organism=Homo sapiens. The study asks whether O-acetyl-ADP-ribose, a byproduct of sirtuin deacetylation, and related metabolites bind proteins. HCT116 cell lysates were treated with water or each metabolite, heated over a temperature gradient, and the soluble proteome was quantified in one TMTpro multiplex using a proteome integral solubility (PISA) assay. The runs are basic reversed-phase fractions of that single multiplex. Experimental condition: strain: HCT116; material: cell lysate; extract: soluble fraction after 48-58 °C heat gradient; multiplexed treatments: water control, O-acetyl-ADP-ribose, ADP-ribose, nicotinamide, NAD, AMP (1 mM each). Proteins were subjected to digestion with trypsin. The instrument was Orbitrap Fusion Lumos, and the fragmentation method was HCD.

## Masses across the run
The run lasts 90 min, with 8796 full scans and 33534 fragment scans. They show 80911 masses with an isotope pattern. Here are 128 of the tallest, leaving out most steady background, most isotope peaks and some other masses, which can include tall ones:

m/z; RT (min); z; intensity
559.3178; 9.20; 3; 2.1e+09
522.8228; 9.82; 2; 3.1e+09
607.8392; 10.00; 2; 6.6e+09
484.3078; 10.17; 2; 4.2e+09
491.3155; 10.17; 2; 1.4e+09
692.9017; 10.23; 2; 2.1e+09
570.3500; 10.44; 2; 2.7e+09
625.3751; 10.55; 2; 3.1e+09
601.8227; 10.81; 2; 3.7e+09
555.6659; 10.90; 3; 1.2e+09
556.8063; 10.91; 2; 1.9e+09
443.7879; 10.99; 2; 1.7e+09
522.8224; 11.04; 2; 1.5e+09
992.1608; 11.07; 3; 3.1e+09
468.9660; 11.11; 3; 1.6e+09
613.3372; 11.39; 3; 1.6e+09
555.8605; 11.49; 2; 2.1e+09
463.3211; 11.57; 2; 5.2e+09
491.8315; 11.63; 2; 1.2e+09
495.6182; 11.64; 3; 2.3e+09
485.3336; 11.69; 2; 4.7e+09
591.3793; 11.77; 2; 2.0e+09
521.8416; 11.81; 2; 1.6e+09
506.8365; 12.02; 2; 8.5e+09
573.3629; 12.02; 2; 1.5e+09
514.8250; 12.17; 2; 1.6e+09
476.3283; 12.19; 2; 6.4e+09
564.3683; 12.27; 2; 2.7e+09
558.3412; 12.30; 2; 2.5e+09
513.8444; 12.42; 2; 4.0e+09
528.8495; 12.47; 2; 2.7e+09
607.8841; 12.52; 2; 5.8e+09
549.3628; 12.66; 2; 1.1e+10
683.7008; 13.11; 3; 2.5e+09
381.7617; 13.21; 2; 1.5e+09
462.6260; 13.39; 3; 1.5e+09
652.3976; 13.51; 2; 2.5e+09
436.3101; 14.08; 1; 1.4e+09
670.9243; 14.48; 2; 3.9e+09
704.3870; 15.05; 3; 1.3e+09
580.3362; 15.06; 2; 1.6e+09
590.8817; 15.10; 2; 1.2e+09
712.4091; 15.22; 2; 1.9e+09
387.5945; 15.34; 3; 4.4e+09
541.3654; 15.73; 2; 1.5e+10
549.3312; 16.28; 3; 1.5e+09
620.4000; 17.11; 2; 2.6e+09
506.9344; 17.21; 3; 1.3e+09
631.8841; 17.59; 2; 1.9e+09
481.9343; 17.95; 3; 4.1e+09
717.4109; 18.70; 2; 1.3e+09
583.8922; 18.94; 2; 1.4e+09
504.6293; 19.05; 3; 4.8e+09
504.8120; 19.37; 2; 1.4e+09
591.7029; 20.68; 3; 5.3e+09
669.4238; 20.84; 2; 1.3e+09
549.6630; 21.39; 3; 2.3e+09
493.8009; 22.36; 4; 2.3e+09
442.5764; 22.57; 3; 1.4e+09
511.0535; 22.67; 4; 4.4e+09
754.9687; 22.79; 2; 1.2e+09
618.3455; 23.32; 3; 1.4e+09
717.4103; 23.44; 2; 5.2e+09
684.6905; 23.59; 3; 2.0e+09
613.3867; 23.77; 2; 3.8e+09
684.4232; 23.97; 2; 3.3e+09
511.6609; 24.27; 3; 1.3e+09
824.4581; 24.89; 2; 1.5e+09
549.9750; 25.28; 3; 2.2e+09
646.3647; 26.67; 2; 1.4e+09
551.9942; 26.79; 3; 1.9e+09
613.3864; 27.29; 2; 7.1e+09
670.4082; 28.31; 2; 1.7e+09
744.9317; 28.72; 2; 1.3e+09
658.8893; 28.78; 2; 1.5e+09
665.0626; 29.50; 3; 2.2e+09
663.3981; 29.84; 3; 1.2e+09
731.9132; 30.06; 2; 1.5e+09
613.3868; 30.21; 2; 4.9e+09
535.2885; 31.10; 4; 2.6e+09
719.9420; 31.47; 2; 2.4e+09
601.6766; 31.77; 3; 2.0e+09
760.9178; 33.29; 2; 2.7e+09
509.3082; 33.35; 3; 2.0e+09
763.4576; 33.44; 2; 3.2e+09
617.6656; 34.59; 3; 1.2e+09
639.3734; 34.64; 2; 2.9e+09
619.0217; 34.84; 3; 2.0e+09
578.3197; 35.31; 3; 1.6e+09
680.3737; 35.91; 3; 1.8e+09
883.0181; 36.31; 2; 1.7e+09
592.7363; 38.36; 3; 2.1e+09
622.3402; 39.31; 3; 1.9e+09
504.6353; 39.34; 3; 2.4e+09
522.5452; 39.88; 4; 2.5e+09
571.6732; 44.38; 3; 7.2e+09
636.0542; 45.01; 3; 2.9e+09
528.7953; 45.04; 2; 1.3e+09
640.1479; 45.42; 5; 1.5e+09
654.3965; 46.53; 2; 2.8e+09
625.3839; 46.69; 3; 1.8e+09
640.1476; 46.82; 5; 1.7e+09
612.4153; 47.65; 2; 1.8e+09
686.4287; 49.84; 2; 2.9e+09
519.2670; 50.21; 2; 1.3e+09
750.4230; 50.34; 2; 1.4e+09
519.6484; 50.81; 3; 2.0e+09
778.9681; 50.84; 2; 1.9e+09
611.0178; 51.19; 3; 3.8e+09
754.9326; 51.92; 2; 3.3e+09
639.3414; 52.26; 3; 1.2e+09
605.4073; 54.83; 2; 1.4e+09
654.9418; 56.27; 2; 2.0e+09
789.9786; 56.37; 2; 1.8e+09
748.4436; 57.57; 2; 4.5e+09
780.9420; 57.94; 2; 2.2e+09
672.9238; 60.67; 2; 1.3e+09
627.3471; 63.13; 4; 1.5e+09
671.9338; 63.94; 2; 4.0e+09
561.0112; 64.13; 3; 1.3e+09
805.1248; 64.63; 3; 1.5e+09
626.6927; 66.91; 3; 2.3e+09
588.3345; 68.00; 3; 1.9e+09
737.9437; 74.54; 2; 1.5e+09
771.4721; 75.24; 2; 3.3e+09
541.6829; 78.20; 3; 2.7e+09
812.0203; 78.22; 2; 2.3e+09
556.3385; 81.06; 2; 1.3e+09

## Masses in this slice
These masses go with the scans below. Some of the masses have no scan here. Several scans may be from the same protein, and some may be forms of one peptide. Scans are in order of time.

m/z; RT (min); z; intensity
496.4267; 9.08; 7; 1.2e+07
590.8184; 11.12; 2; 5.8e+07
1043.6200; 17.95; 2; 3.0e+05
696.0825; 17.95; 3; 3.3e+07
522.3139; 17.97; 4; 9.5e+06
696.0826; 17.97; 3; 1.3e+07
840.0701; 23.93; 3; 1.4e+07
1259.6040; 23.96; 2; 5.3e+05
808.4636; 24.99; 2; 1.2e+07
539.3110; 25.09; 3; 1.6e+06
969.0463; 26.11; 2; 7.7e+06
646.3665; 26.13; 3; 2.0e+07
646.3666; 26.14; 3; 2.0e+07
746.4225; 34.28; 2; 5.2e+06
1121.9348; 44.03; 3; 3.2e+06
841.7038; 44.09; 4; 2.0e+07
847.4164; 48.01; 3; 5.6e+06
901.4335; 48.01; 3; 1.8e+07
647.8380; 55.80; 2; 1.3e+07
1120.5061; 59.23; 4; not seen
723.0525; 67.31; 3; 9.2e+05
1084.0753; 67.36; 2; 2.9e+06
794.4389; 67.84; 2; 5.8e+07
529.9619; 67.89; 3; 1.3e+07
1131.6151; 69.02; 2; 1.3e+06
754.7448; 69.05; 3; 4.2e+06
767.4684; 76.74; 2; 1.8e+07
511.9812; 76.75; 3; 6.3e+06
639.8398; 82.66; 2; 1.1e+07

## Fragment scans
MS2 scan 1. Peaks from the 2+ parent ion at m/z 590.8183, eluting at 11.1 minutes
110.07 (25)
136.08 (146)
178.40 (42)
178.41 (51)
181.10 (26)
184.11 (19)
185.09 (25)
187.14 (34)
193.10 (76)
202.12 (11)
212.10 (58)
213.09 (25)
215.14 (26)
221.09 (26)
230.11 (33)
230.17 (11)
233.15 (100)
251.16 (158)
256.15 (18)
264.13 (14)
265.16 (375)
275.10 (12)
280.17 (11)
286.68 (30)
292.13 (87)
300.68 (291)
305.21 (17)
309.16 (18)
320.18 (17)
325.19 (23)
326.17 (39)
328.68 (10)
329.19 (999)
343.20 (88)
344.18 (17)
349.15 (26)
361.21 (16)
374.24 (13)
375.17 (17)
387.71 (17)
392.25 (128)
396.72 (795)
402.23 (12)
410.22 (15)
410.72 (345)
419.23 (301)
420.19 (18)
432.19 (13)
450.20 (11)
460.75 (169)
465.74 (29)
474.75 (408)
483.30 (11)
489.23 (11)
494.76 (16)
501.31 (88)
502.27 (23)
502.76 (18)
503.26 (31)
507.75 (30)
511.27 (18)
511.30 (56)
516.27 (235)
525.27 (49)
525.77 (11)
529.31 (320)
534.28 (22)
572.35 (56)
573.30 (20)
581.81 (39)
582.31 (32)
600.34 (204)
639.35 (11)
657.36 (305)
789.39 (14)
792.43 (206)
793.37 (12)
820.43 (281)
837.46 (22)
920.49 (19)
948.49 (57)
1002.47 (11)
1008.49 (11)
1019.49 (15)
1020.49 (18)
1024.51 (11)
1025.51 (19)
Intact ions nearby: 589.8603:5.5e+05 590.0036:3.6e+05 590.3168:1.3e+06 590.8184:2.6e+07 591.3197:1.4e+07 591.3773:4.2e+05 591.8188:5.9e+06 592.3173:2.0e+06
Peaks accounted for: y2 at 233.15, y3 at 361.21, y7 at 789.39, b1 at 392.25, b2 at 529.31, b3 at 600.34, b4 at 657.36, b4++ at 329.19, b5 at 820.43, b5++ at 410.72, b6 at 948.49, b6++ at 474.75, b7++ at 525.27, y2-H2O at 215.14, y3-H2O at 343.20, y3-NH3 at 344.18, b2-H2O at 511.30, b4-H2O at 639.35, b4-H2O++ at 320.18, b6-H2O++ at 465.74, b7-H2O++ at 516.27, a2 at 501.31, a3 at 572.35, a5 at 792.43, a6 at 920.49, p-H2O++ at 581.81, p-NH3++ at 582.31, int. GY-CO at 193.10, int. QT-CO at 202.12, int. QT-H2O at 212.10, int. GY at 221.09, int. QT at 230.11, int. YQ-CO at 264.13, int. YQ at 292.13, int. GYQ at 349.15, int. AGYQ at 420.19, int. GYQT at 450.20, imm. H at 110.07, imm. Y at 136.08, intact tag at 305.21
Match: [TMTpro]-SHAGYQTI
Probability: 99%
Protein: Lysosome-associated membrane glycoprotein 1 (LAMP1, P11279)

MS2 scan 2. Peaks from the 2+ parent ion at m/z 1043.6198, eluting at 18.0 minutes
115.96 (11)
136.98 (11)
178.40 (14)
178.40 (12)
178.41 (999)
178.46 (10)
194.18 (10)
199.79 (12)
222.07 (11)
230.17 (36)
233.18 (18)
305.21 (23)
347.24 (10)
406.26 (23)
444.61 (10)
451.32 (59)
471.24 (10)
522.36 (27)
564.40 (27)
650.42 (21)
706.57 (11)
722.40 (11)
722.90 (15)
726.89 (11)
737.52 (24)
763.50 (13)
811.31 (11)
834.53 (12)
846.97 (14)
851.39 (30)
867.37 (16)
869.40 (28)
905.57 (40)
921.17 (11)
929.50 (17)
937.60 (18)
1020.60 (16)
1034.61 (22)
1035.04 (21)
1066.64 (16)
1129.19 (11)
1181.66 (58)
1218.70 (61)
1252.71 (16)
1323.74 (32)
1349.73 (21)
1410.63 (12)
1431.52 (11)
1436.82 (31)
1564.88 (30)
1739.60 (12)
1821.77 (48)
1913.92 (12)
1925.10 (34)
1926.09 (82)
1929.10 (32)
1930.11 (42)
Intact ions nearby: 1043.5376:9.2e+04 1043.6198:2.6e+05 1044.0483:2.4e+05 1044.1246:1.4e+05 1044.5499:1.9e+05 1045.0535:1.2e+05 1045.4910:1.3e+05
Peaks accounted for: y1 at 451.32, y2 at 522.36, y3 at 650.42, y4 at 763.50, y5 at 834.53, y6 at 905.57, y7 at 1020.60, y10 at 1349.73, b1 at 737.52, b3 at 937.60, b4 at 1066.64, b5 at 1181.66, b6 at 1252.71, b7 at 1323.74, b8 at 1436.82, b9 at 1564.88, p-H2O++ at 1034.61, intact tag at 305.21
Match: [TMTpro]-K[TMTpro]AEEDAALQAK[TMTpro]
Probability: 99%
Protein: Treacle protein (TCOF1, Q13428)

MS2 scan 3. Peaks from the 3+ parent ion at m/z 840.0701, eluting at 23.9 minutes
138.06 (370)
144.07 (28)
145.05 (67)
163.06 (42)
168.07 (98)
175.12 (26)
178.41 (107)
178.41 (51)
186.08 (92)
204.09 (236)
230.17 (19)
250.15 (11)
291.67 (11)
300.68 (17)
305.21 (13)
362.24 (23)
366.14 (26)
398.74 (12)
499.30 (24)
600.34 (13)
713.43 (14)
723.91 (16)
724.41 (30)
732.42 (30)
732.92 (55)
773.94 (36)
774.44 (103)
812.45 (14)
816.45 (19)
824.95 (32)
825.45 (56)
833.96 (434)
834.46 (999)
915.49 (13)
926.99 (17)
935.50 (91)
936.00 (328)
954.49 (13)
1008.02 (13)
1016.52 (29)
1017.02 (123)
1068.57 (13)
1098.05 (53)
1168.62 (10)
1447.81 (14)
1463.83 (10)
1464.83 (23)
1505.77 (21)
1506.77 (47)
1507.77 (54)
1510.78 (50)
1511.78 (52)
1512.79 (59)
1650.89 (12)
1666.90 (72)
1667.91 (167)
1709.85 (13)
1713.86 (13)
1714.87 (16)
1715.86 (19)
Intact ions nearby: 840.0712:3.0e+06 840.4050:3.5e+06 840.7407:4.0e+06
Peaks accounted for: y1 at 175.12, b1 at 362.24, b2 at 499.30, b2++ at 250.15, b3 at 600.34, b3++ at 300.68, b4 at 713.43, b3-H2O++ at 291.67, b5-H2O++ at 398.74, HexNAc fragment at 138.06, HexNAc fragment at 144.07, HexNAc-2H2O at 168.07, HexNAc-H2O at 186.08, HexNAc at 204.09, HexHexNAc at 366.14, Y0++ at 732.42, Y1++ at 833.96, Y2++ at 935.50, Y3++ at 1016.52, Y0 at 1463.83, Y1 at 1666.90, intact tag at 305.21
Match: [TMTpro]-GHTLTLN[Glycan:HexNAc2Hex4]FTR
Probability: 90%
Protein: Lysosome-associated membrane glycoprotein 1 (LAMP1, P11279)

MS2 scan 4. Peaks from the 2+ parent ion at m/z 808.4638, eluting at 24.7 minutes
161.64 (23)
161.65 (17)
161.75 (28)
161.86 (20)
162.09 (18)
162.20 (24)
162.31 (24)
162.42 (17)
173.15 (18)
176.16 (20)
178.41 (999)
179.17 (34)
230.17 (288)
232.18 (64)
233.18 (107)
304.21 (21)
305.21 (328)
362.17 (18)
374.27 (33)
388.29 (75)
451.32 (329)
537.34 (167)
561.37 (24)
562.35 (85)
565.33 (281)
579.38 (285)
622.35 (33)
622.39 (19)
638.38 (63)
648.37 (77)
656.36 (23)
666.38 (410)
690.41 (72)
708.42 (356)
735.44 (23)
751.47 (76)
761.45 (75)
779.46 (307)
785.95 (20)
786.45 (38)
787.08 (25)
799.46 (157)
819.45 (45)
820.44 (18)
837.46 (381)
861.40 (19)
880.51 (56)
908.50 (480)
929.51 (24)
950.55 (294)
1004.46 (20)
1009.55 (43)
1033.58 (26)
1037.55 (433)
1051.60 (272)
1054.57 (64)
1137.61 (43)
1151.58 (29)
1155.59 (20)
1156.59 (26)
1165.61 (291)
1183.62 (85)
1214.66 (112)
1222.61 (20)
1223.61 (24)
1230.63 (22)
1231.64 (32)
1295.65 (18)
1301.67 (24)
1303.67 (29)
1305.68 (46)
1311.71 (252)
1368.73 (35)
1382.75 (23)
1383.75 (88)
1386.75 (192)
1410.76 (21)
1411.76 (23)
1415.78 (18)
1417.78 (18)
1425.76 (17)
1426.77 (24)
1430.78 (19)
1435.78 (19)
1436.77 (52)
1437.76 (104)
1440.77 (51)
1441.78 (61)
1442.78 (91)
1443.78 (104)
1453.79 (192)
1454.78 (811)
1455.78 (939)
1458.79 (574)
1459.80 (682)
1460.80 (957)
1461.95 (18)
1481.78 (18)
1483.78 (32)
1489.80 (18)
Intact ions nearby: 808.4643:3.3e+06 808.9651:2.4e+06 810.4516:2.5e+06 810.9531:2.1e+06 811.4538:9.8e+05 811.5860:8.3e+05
Peaks accounted for: y1 at 451.32, y2 at 579.38, y3 at 708.42, y4 at 837.46, y5 at 950.55, y6 at 1051.60, y7 at 1214.66, b2 at 565.33, b3 at 666.38, b4 at 779.46, b5 at 908.50, b6 at 1037.55, b7 at 1165.61, y2-H2O at 561.37, y2-NH3 at 562.35, y3-H2O at 690.41, y4-H2O at 819.45, y4-NH3 at 820.44, y6-H2O at 1033.58, b3-H2O at 648.37, b4-H2O at 761.45, a1 at 374.27, a2 at 537.34, a3 at 638.38, a4 at 751.47, a5 at 880.51, a6 at 1009.55, a7 at 1137.61, p-H2O++ at 799.46, intact tag at 305.21
Match: [TMTpro]-PYTLEEQK[TMTpro]
Probability: 99%
Protein: Sodium/potassium-transporting ATPase subunit beta-3 (ATP1B3, P54709)

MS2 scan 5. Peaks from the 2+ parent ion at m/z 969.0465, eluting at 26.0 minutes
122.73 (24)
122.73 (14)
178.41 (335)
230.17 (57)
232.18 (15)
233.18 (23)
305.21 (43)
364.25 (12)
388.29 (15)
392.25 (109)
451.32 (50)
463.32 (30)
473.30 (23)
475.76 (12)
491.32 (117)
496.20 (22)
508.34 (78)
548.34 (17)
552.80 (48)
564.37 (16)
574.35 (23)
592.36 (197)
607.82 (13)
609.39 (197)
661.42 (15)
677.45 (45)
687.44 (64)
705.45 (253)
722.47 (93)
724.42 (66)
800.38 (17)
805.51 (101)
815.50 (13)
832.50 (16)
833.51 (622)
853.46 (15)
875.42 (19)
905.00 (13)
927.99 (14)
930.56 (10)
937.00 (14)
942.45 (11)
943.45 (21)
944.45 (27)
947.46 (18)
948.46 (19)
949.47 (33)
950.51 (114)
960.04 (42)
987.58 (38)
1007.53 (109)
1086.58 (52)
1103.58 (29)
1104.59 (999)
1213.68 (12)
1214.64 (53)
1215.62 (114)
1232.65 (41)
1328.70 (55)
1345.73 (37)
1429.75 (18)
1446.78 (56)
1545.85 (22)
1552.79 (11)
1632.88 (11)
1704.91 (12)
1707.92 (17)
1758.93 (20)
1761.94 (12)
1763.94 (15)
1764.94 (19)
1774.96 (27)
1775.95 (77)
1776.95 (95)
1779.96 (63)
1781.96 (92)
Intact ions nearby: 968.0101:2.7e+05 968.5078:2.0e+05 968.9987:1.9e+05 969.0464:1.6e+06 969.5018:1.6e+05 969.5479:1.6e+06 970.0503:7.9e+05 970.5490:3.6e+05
Peaks accounted for: y1 at 451.32, y2 at 508.34, y3 at 609.39, y4 at 724.42, y5 at 853.46, y6 at 950.51, y6++ at 475.76, y7 at 1007.53, y8 at 1104.59, y8++ at 552.80, y9 at 1232.65, y10 at 1345.73, y11 at 1446.78, y12 at 1545.85, b1 at 392.25, b2 at 491.32, b3 at 592.36, b4 at 705.45, b5 at 833.51, b6 at 930.56, b7 at 987.58, b9 at 1213.68, b10 at 1328.70, b11 at 1429.75, y8-H2O at 1086.58, y9-H2O at 1214.64, y9-NH3 at 1215.62, y9-H2O++ at 607.82, b2-H2O at 473.30, b3-H2O at 574.35, b4-H2O at 687.44, b5-H2O at 815.50, a1 at 364.25, a2 at 463.32, a3 at 564.37, a4 at 677.45, a5 at 805.51, p-H2O++ at 960.04, int. PGPED at 496.20, intact tag at 305.21
Match: [TMTpro]-SVTLQPGPEDTGK[TMTpro]
Probability: 99%
Protein: Beta-arrestin-1 (ARRB1, P49407) (or a close relative)

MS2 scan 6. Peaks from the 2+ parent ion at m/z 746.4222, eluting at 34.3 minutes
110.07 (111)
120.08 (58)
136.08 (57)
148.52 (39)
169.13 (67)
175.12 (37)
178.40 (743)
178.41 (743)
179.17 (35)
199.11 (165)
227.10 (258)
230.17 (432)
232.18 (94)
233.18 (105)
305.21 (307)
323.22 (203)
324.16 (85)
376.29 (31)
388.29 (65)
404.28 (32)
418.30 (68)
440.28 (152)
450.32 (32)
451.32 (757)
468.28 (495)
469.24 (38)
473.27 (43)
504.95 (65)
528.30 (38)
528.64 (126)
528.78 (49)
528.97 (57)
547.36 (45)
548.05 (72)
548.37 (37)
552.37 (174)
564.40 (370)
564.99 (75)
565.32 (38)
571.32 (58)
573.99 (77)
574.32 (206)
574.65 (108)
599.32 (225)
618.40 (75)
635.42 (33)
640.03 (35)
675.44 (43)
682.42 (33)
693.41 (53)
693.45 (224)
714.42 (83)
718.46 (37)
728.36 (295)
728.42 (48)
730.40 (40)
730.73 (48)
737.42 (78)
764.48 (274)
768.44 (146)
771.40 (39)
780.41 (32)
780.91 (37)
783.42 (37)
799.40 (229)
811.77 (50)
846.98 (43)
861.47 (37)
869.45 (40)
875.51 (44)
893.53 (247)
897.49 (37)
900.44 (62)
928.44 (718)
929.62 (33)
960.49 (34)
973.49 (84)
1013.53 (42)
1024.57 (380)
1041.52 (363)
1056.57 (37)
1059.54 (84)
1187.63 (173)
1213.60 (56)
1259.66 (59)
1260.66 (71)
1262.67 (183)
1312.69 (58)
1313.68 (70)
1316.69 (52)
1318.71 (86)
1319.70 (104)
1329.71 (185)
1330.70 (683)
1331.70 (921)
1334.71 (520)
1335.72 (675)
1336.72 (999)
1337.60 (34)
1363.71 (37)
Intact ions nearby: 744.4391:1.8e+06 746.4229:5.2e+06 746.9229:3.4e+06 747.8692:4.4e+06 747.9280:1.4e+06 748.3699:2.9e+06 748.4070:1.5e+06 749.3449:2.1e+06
Peaks accounted for: y1 at 451.32, y2 at 564.40, y3 at 693.45, y4 at 764.48, y5 at 893.53, y6 at 1024.57, b1 at 468.28, b2 at 599.32, b3 at 728.36, b4 at 799.40, b5 at 928.44, b6 at 1041.52, y3-H2O at 675.44, y5-H2O at 875.51, a1 at 440.28, a2 at 571.32, a4 at 771.40, a5 at 900.44, a6 at 1013.53, p-H2O++ at 737.42, imm. Y at 136.08, intact tag at 305.21
Match: [TMTpro]-YMEAELK[TMTpro]
Probability: 99%
Protein: Homologous-pairing protein 2 homolog (PSMC3IP, Q9P2W1)

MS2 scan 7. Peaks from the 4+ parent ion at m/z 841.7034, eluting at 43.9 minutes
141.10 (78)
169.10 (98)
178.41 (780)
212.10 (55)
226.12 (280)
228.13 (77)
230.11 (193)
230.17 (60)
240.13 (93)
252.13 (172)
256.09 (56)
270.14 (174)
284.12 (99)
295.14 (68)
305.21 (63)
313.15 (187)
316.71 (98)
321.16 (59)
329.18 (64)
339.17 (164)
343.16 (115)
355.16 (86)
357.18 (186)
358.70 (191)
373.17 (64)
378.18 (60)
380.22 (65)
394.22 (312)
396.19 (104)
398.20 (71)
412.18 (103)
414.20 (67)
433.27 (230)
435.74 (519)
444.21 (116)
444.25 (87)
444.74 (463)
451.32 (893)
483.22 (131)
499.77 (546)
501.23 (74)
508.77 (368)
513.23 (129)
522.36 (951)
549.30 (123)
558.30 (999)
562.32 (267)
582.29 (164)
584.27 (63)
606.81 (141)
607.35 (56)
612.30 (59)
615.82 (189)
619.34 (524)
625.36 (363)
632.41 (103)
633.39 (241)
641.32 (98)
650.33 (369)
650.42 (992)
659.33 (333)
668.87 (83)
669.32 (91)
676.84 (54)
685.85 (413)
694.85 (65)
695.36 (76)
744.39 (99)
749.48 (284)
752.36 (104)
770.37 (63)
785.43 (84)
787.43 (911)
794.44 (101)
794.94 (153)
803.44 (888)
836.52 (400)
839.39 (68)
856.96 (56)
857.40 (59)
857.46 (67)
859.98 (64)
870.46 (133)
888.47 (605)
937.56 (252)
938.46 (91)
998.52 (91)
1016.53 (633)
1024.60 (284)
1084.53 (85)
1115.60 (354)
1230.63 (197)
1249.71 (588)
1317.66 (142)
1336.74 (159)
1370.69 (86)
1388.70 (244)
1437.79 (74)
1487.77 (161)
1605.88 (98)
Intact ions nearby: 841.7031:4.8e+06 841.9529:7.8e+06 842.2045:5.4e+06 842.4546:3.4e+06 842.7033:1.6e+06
Peaks accounted for: y1 at 451.32, y2 at 522.36, y3 at 650.42, y4 at 749.48, y5 at 836.52, y6 at 937.56, y7 at 1024.60, y9 at 1249.71, y9++ at 625.36, y10 at 1336.74, y10++ at 668.87, y11 at 1437.79, y13 at 1605.88, y13++ at 803.44, y14++ at 859.98, b1 at 433.27, b2 at 562.32, b3 at 619.34, b5 at 787.43, b6 at 888.47, b7 at 1016.53, b8 at 1115.60, b9 at 1230.63, b10 at 1317.66, b11 at 1388.70, b12 at 1487.77, y3-H2O at 632.41, y3-NH3 at 633.39, y13-H2O++ at 794.44, y13-NH3++ at 794.94, b6-H2O at 870.46, b7-H2O at 998.52, b11-H2O at 1370.69, int. PA-CO at 141.10, int. PA at 169.10, int. TQ-H2O at 212.10, int. PQ at 226.12, int. QV at 228.13, int. TQ at 230.11, int. PAT-H2O at 252.13, int. PAT at 270.14, int. EGP at 284.12, int. SPQ-H2O at 295.14, int. SPQ at 313.15, int. TQV at 329.18, int. QVD at 343.16, int. EGPA at 355.16, int. PATS at 357.18, int. VDSA at 373.17, int. PATQ at 398.20, int. TSPQ at 414.20, int. TQVD at 444.21, int. PQSTS at 501.23, int. PATSPQ at 582.29, int. PATQVD at 612.30, intact tag at 305.21
Match: [TMTpro]-QEGPATQVDSAVGTLPATSPQSTSVQAK[TMTpro]
Probability: 99%
Protein: a variant or close relative of Treacle protein (TCOF1, Q13428)

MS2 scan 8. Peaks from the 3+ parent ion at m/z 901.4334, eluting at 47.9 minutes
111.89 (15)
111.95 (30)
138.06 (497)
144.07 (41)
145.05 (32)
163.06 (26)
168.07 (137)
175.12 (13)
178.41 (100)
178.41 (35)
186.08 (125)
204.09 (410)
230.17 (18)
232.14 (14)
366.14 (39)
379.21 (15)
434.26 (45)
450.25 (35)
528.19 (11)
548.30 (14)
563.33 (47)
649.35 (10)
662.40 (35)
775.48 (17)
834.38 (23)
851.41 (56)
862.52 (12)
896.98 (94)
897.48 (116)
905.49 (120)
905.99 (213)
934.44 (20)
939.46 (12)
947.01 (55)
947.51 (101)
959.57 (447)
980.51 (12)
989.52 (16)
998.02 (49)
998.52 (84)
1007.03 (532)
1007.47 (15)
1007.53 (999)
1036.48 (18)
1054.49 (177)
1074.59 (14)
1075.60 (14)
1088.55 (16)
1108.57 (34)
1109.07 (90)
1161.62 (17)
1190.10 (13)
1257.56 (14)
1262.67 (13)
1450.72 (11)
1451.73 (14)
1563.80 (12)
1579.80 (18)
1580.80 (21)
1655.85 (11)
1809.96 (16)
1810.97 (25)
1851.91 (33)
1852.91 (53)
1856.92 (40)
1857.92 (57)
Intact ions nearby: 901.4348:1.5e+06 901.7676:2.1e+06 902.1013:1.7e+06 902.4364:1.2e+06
Peaks accounted for: y1 at 175.12, y2 at 232.14, y3 at 379.21, y4 at 450.25, y5 at 563.33, y6 at 662.40, y7 at 775.48, y8 at 862.52, y9 at 959.57, y10 at 1074.59, y11 at 1161.62, y12 at 1262.67, b1 at 434.26, b2 at 548.30, b3 at 649.35, b5 at 851.41, b5-NH3 at 834.38, HexNAc fragment at 138.06, HexNAc fragment at 144.07, HexNAc-2H2O at 168.07, HexNAc-H2O at 186.08, HexNAc at 204.09, HexHexNAc at 366.14, Hex2HexNAc at 528.19, Y0++ at 905.49, Y1++ at 1007.03, Y2++ at 1108.57, Y0 at 1809.96, Y0++ isotope at 905.99, Y1++ isotope at 1007.53, y10 isotope at 1075.60, Y0 isotope at 1810.97
Match: [TMTpro]-EN[Glycan:HexNAc2Hex3]TSDPSLVIAFGR
Probability: 90%
Protein: Lysosome-associated membrane glycoprotein 1 (LAMP1, P11279)

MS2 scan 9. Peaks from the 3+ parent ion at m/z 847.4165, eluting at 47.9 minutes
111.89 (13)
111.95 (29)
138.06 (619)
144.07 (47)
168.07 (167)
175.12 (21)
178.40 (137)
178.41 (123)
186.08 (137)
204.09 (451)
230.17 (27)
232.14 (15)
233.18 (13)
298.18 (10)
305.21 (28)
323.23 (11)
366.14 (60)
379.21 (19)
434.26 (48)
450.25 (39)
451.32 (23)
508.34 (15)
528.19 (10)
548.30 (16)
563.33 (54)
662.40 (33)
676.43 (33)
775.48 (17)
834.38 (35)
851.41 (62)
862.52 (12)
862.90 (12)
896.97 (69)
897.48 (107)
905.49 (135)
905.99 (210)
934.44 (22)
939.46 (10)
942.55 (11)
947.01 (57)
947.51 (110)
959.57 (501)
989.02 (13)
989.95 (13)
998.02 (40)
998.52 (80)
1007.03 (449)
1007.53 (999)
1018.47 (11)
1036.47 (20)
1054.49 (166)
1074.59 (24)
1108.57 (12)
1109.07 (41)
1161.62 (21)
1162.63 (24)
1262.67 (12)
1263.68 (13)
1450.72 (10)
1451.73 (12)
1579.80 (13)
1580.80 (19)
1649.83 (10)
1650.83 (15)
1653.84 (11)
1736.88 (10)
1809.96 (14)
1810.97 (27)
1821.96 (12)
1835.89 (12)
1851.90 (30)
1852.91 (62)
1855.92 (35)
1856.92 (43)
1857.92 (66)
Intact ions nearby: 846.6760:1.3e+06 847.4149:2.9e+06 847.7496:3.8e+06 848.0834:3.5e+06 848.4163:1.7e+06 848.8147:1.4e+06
Peaks accounted for: y1 at 175.12, y2 at 232.14, y3 at 379.21, y4 at 450.25, y5 at 563.33, y6 at 662.40, y7 at 775.48, y8 at 862.52, y9 at 959.57, y10 at 1074.59, y11 at 1161.62, y12 at 1262.67, b1 at 434.26, b2 at 548.30, b5 at 851.41, b5-NH3 at 834.38, b7-NH3 at 1018.47, HexNAc fragment at 138.06, HexNAc fragment at 144.07, HexNAc-2H2O at 168.07, HexNAc-H2O at 186.08, HexNAc at 204.09, HexHexNAc at 366.14, Hex2HexNAc at 528.19, Y0++ at 905.49, Y1++ at 1007.03, Y2++ at 1108.57, Y0 at 1809.96, int. PSL at 298.18, intact tag at 305.21, Y0++ isotope at 905.99, Y1++ isotope at 1007.53, y11 isotope at 1162.63, y12 isotope at 1263.68, Y0 isotope at 1810.97
Match: [TMTpro]-EN[Glycan:HexNAc2Hex2]TSDPSLVIAFGR
Probability: 90%
Protein: Lysosome-associated membrane glycoprotein 1 (LAMP1, P11279)

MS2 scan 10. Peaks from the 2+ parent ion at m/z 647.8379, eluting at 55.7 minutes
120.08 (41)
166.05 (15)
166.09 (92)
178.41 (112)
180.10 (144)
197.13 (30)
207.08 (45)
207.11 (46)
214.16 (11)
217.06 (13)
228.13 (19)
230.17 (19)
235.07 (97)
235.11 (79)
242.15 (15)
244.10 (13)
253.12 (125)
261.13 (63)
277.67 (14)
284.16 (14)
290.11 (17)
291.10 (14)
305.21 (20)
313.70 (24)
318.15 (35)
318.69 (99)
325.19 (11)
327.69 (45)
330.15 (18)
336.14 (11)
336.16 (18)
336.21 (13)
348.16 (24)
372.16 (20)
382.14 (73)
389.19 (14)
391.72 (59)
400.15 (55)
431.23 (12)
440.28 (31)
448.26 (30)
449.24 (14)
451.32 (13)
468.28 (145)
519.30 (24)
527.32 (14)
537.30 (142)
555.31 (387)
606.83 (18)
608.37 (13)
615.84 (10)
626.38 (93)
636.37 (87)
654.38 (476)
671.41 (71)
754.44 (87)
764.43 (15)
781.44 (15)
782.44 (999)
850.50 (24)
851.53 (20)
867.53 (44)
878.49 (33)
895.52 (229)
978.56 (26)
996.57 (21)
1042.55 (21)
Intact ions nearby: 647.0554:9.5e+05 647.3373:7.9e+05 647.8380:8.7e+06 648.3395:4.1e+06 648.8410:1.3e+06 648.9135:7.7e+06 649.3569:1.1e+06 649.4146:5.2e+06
Peaks accounted for: y1 at 166.09, y2 at 253.12, y3 at 400.15, b1 at 468.28, b2 at 555.31, b3 at 654.38, b4 at 782.44, b5 at 895.52, b6 at 1042.55, y2-H2O at 235.11, y3-CH4SO at 336.16, y3-H2O at 382.14, y4-CH4SO at 449.24, b2-H2O at 537.30, b3-H2O at 636.37, b4-H2O at 764.43, b5-NH3 at 878.49, b6-CH4SO at 978.56, a1 at 440.28, a2 at 527.32, a3 at 626.38, a4 at 754.44, a5 at 867.53, p-CH4SO++ at 615.84, int. M[Oxidation]S-CO at 207.08, int. QL-CO at 214.16, int. M[Oxidation]S-H2O at 217.06, int. VQ at 228.13, int. M[Oxidation]S at 235.07, int. QL at 242.15, int. LM[Oxidation] at 261.13, int. LM[Oxidation]S-H2O at 330.15, int. LM[Oxidation]S at 348.16, int. QLM[Oxidation] at 389.19, imm. F at 120.08, intact tag at 305.21
Match: [TMTpro]-YSVQLM[Oxidation]SF
Probability: 99%
Protein: Lysosome-associated membrane glycoprotein 1 (LAMP1, P11279)

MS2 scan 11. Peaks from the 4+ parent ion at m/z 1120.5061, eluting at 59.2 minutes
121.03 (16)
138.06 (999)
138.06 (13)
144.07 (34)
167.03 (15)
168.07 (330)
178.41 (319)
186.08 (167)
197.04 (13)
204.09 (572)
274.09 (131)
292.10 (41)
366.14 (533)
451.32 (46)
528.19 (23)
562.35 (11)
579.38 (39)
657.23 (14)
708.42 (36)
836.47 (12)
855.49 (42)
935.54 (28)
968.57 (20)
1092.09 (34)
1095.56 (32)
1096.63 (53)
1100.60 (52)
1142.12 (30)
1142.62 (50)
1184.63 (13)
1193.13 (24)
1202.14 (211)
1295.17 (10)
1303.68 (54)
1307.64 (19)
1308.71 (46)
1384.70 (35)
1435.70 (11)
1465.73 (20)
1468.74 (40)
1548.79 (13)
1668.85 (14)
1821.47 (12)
Peaks accounted for: y1 at 451.32, y2 at 579.38, y3 at 708.42, y4 at 855.49, y5 at 968.57, y7 at 1096.63, y9 at 1308.71, y10 at 1468.74, y12 at 1668.85, y2-NH3 at 562.35, HexNAc fragment at 138.06, HexNAc fragment at 144.07, HexNAc-2H2O at 168.07, HexNAc-H2O at 186.08, HexNAc at 204.09, NeuAc-H2O at 274.09, NeuAc at 292.10, HexHexNAc at 366.14, Hex2HexNAc at 528.19, HexHexNAcNeuAc at 657.23, Y0++ at 1100.60, Y1++ at 1202.14, Y2++ at 1303.68, Y3++ at 1384.70, Y4++ at 1465.73
Match: [TMTpro]-N[Glycan:HexNAc5Hex6NeuAc1]LTVC[Carbamidomethyl]PDGALFEQK[TMTpro]
Probability: 90%
Protein: Sodium/potassium-transporting ATPase subunit beta-3 (ATP1B3, P54709)

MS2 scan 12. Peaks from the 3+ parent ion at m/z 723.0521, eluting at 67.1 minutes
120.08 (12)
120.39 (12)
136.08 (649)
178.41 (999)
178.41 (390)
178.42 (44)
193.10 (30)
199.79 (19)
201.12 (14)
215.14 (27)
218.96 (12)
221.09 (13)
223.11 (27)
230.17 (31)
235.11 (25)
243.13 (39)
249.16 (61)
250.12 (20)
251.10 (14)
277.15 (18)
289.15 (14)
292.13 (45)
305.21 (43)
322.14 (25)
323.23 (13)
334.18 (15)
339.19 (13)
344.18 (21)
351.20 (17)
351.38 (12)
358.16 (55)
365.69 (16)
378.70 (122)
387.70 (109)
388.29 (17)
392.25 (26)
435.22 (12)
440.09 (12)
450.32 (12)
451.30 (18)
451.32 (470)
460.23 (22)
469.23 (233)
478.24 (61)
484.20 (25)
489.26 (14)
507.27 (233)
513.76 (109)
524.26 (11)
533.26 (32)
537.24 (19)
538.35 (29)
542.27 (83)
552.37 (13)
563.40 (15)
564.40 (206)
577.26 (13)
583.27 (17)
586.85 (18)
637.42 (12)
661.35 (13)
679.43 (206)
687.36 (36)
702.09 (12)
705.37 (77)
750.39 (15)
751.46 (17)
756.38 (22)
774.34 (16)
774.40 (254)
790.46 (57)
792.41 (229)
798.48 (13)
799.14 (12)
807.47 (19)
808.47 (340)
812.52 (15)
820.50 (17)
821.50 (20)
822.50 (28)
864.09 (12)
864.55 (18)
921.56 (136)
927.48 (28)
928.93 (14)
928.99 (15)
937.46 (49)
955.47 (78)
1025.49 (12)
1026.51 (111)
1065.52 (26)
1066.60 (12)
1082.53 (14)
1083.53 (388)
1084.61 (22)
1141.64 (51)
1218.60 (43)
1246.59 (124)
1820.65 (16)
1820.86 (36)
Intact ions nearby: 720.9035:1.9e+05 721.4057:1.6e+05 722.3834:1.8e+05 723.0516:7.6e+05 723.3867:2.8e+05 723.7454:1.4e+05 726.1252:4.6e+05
Peaks accounted for: y1 at 451.32, y2 at 564.40, y3 at 679.43, y4 at 808.47, y5 at 921.56, y6 at 1084.61, y7 at 1141.64, b1 at 392.25, b2 at 507.27, b4 at 705.37, b5 at 792.41, b6 at 955.47, b7 at 1026.51, b8 at 1083.53, b9 at 1246.59, y4-H2O at 790.46, y6-H2O at 1066.60, b2-H2O at 489.26, b4-H2O at 687.36, b5-H2O at 774.40, b6-H2O at 937.46, b8-H2O at 1065.52, a6 at 927.48, a9 at 1218.60, int. GY-CO at 193.10, int. IE-CO at 215.14, int. GY at 221.09, int. SY-CO at 223.11, int. YA at 235.11, int. IE at 243.13, int. YI-CO at 249.16, int. SY at 251.10, int. YI at 277.15, int. YAG at 292.13, int. SYA at 322.14, int. GYI at 334.18, int. IED at 358.16, int. PTSYAG at 577.26, imm. Y at 136.08, intact tag at 305.21
Match: [TMTpro]-SDPTSYAGYIEDLK[TMTpro]
Probability: 99%
Protein: Sodium/potassium-transporting ATPase subunit beta-3 (ATP1B3, P54709)

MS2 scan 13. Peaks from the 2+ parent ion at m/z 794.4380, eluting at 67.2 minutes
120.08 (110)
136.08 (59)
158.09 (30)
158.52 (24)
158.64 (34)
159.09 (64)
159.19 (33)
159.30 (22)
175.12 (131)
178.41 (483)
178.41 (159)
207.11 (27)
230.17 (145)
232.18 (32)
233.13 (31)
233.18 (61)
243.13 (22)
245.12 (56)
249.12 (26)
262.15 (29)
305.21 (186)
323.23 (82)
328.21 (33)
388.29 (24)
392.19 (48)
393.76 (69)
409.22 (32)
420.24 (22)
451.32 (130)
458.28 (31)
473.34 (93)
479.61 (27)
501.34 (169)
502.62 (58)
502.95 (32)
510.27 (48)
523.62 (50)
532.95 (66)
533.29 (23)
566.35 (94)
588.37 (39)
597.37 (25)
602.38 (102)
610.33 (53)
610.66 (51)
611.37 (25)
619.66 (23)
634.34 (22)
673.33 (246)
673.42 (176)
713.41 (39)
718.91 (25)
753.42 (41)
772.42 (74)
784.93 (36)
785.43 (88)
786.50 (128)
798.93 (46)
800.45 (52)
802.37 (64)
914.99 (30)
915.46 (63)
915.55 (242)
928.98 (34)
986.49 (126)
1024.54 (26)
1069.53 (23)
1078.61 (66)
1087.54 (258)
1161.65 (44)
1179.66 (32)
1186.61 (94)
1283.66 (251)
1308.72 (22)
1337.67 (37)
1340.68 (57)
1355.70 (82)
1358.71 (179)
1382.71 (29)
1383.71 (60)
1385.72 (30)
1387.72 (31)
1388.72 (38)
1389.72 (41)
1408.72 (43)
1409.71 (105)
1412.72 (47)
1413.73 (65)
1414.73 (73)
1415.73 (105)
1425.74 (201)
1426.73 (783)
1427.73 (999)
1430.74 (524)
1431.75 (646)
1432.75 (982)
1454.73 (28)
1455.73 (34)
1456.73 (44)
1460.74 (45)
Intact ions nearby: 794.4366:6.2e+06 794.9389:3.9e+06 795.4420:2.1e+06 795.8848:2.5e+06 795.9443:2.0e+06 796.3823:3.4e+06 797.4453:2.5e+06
Peaks accounted for: y1 at 175.12, y2 at 262.15, y3 at 409.22, y4 at 510.27, y5 at 673.33, y6 at 802.37, y7 at 915.46, y8 at 986.49, y9 at 1087.54, y10 at 1186.61, b2 at 501.34, b3 at 602.38, b4 at 673.42, b5 at 786.50, b6 at 915.55, b7 at 1078.61, b8 at 1179.66, y1-NH3 at 158.09, y2-NH3 at 245.12, y3-NH3 at 392.19, y9-H2O at 1069.53, b8-H2O at 1161.65, b9-H2O at 1308.72, a2 at 473.34, p-H2O++ at 785.43, imm. F at 120.08, imm. Y at 136.08, intact tag at 305.21
Match: [TMTpro]-PVTALEYTFSR
Probability: 99%
Protein: Sodium/potassium-transporting ATPase subunit beta-3 (ATP1B3, P54709)

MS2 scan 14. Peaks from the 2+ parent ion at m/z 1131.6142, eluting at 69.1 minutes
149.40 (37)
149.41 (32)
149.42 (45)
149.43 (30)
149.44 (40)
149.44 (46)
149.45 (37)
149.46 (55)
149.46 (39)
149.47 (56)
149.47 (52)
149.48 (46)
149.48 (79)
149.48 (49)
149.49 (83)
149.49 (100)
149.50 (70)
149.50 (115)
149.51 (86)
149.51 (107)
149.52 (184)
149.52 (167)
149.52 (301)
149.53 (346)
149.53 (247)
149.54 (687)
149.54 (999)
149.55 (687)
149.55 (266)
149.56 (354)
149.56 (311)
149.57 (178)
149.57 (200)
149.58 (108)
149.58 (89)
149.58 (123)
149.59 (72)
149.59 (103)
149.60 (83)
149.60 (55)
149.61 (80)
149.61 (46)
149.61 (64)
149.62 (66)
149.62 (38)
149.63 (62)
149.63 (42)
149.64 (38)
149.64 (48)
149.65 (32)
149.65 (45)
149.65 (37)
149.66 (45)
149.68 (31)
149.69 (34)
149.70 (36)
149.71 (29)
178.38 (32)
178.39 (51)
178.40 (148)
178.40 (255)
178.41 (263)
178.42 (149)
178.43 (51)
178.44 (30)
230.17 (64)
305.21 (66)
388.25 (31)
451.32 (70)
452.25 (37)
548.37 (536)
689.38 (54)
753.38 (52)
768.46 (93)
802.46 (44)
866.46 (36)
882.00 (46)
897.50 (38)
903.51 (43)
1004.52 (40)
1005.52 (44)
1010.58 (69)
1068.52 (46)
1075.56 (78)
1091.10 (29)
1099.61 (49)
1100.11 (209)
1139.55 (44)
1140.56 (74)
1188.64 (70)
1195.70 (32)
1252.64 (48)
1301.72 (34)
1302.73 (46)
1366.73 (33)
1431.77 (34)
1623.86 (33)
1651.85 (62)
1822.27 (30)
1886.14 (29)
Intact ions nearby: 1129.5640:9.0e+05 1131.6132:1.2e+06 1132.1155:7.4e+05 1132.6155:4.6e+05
Peaks accounted for: y1 at 451.32, y2 at 548.37, y4 at 768.46, y5 at 897.50, y6 at 1010.58, b1 at 452.25, b4 at 753.38, b5 at 866.46, b7 at 1068.52, b8 at 1139.55, b9 at 1252.64, b4-CH4SO at 689.38, b5-CH4SO at 802.46, b7-CH4SO at 1004.52, b8-CH4SO at 1075.56, b9-CH4SO at 1188.64, b10-CH4SO at 1301.72, p-CH4SO++ at 1099.61, intact tag at 305.21, b7-CH4SO isotope at 1005.52, b10-CH4SO isotope at 1302.73
Match: [TMTpro]-M[Oxidation]ATELSDAILEGYPK[TMTpro]
Probability: 90%
Protein: Homologous-pairing protein 2 homolog (PSMC3IP, Q9P2W1)

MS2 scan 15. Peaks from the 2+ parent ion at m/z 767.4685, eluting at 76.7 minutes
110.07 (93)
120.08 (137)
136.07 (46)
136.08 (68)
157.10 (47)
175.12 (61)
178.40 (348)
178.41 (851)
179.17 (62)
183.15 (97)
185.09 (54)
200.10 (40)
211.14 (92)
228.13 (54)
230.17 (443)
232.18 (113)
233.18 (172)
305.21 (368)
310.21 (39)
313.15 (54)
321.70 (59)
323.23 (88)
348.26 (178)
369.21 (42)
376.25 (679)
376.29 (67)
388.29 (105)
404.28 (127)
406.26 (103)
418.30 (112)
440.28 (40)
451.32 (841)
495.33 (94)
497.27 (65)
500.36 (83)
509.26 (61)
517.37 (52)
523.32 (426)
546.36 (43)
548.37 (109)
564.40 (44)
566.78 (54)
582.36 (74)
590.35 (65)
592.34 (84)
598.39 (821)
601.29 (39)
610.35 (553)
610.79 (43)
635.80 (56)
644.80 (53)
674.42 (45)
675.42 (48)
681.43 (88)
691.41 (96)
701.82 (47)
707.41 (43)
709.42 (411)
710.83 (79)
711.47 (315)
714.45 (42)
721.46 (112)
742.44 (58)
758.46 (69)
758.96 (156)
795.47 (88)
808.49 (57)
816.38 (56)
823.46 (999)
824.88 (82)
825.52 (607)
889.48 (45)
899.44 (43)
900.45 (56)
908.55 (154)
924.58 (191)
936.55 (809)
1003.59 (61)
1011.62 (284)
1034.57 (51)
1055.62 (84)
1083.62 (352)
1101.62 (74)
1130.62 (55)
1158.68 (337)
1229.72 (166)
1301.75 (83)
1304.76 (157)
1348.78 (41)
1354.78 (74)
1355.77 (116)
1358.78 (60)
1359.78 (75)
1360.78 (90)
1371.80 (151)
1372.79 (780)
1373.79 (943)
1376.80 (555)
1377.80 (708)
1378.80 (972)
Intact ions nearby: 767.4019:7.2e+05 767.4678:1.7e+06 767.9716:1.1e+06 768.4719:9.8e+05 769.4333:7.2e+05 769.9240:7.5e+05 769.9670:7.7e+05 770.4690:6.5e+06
Peaks accounted for: y1 at 451.32, y2 at 598.39, y3 at 711.47, y4 at 825.52, y5 at 924.58, y6 at 1011.62, y7 at 1158.68, b1 at 376.25, b2 at 523.32, b3 at 610.35, b4 at 709.42, b5 at 823.46, b6 at 936.55, b7 at 1083.62, y4-NH3 at 808.49, b3-H2O at 592.34, b4-H2O at 691.41, a1 at 348.26, a2 at 495.33, a3 at 582.36, a4 at 681.43, a5 at 795.47, a6 at 908.55, a7 at 1055.62, p-H2O++ at 758.46, p-NH3++ at 758.96, int. NI at 228.13, imm. F at 120.08, intact tag at 305.21
Match: [TMTpro]-AFSVNIFK[TMTpro]
Probability: 99%
Protein: Lysosome-associated membrane glycoprotein 1 (LAMP1, P11279)

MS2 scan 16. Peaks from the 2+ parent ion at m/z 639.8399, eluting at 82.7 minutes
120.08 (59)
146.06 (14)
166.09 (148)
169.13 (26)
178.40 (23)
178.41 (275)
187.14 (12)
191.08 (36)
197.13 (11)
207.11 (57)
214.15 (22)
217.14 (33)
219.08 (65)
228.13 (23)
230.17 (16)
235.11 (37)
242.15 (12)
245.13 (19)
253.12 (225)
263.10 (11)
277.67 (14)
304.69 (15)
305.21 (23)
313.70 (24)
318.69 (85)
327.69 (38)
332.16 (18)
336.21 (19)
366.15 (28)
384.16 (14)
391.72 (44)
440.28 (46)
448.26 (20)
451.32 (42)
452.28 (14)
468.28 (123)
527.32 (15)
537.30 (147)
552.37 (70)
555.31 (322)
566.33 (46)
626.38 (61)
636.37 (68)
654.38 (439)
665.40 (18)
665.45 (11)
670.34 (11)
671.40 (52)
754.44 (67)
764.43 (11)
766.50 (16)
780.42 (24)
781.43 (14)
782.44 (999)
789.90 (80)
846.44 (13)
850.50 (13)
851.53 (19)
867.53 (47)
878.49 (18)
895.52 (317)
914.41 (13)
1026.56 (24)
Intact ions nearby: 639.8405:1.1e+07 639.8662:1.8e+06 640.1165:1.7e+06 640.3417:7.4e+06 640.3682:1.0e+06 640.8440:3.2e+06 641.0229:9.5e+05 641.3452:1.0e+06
Against scan 10, the neutral mass is about 16.00 Da lighter. Shared peaks include that scan's b1, b2, b3, b4, b5, y1 and y2. Shifted by that mass: that scan's b6 to 1026.56, y3 to 384.16.
Peaks accounted for: y1 at 166.09, y2 at 253.12, y3 at 384.16, b1 at 468.28, b2 at 555.31, b3 at 654.38, b4 at 782.44, b5 at 895.52, b6 at 1026.56, y2-H2O at 235.11, y3-H2O at 366.15, b2-H2O at 537.30, b3-H2O at 636.37, b4-H2O at 764.43, b5-NH3 at 878.49, a1 at 440.28, a2 at 527.32, a3 at 626.38, a4 at 754.44, a5 at 867.53, int. MS-CO at 191.08, int. QL-CO at 214.15, int. LM-CO at 217.14, int. MS at 219.08, int. VQ at 228.13, int. QL at 242.15, int. LM at 245.13, int. LMS at 332.16, imm. F at 120.08, intact tag at 305.21
Match: [TMTpro]-YSVQLMSF
Probability: 99%
Protein: Lysosome-associated membrane glycoprotein 1 (LAMP1, P11279)

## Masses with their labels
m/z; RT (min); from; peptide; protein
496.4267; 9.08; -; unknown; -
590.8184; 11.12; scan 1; [TMTpro]-SHAGYQTI; LAMP1
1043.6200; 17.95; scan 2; [TMTpro]-K[TMTpro]AEEDAALQAK[TMTpro]; TCOF1
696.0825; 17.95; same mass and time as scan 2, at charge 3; [TMTpro]-K[TMTpro]AEEDAALQAK[TMTpro]; TCOF1
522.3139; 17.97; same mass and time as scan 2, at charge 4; [TMTpro]-K[TMTpro]AEEDAALQAK[TMTpro]; TCOF1
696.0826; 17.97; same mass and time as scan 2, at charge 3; [TMTpro]-K[TMTpro]AEEDAALQAK[TMTpro]; TCOF1
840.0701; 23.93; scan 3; [TMTpro]-GHTLTLN[Glycan:HexNAc2Hex4]FTR; LAMP1
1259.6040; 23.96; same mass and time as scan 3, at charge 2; [TMTpro]-GHTLTLN[Glycan:HexNAc2Hex4]FTR; LAMP1
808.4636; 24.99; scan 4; [TMTpro]-PYTLEEQK[TMTpro]; ATP1B3
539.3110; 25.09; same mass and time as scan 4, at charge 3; [TMTpro]-PYTLEEQK[TMTpro]; ATP1B3
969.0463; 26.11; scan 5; [TMTpro]-SVTLQPGPEDTGK[TMTpro]; ARRB1 (or a close relative)
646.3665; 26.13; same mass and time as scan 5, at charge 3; [TMTpro]-SVTLQPGPEDTGK[TMTpro]; ARRB1 (or a close relative)
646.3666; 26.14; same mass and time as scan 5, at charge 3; [TMTpro]-SVTLQPGPEDTGK[TMTpro]; ARRB1 (or a close relative)
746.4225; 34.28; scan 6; [TMTpro]-YMEAELK[TMTpro]; PSMC3IP
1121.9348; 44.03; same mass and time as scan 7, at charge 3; [TMTpro]-QEGPATQVDSAVGTLPATSPQSTSVQAK[TMTpro]; a variant or close relative of TCOF1
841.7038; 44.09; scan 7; [TMTpro]-QEGPATQVDSAVGTLPATSPQSTSVQAK[TMTpro]; a variant or close relative of TCOF1
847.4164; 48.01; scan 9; [TMTpro]-EN[Glycan:HexNAc2Hex2]TSDPSLVIAFGR; LAMP1
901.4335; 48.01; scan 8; [TMTpro]-EN[Glycan:HexNAc2Hex3]TSDPSLVIAFGR; LAMP1
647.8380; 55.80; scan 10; [TMTpro]-YSVQLM[Oxidation]SF; LAMP1
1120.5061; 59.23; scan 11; [TMTpro]-N[Glycan:HexNAc5Hex6NeuAc1]LTVC[Carbamidomethyl]PDGALFEQK[TMTpro]; ATP1B3
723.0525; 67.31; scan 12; [TMTpro]-SDPTSYAGYIEDLK[TMTpro]; ATP1B3
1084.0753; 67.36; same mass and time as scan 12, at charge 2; [TMTpro]-SDPTSYAGYIEDLK[TMTpro]; ATP1B3
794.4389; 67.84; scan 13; [TMTpro]-PVTALEYTFSR; ATP1B3
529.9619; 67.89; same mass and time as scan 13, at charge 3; [TMTpro]-PVTALEYTFSR; ATP1B3
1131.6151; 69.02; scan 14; [TMTpro]-M[Oxidation]ATELSDAILEGYPK[TMTpro]; PSMC3IP
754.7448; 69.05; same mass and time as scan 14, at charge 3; [TMTpro]-M[Oxidation]ATELSDAILEGYPK[TMTpro]; PSMC3IP
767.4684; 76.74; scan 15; [TMTpro]-AFSVNIFK[TMTpro]; LAMP1
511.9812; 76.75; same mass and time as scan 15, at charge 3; [TMTpro]-AFSVNIFK[TMTpro]; LAMP1
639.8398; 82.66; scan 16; [TMTpro]-YSVQLMSF; LAMP1

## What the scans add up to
- Scans 1, 3, 8, 9, 10, 15 and 16: 5 peptides of Lysosome-associated membrane glycoprotein 1 (LAMP1, P11279). These scans cover residues 83-106, 111-118, 349-356 and 410-417 of its 417 residues.
- Scans 2 and 7: 2 peptides of Treacle protein (TCOF1, Q13428) or of its close relatives.
- Scans 4, 11, 12 and 13: 4 peptides of Sodium/potassium-transporting ATPase subunit beta-3 (ATP1B3, P54709). These scans cover residues 87-111 and 116-137 of its 279 residues.
- Scans 6 and 14: 2 peptides of Homologous-pairing protein 2 homolog (PSMC3IP, Q9P2W1). These scans cover residues 109-115 and 179-193 of its 217 residues.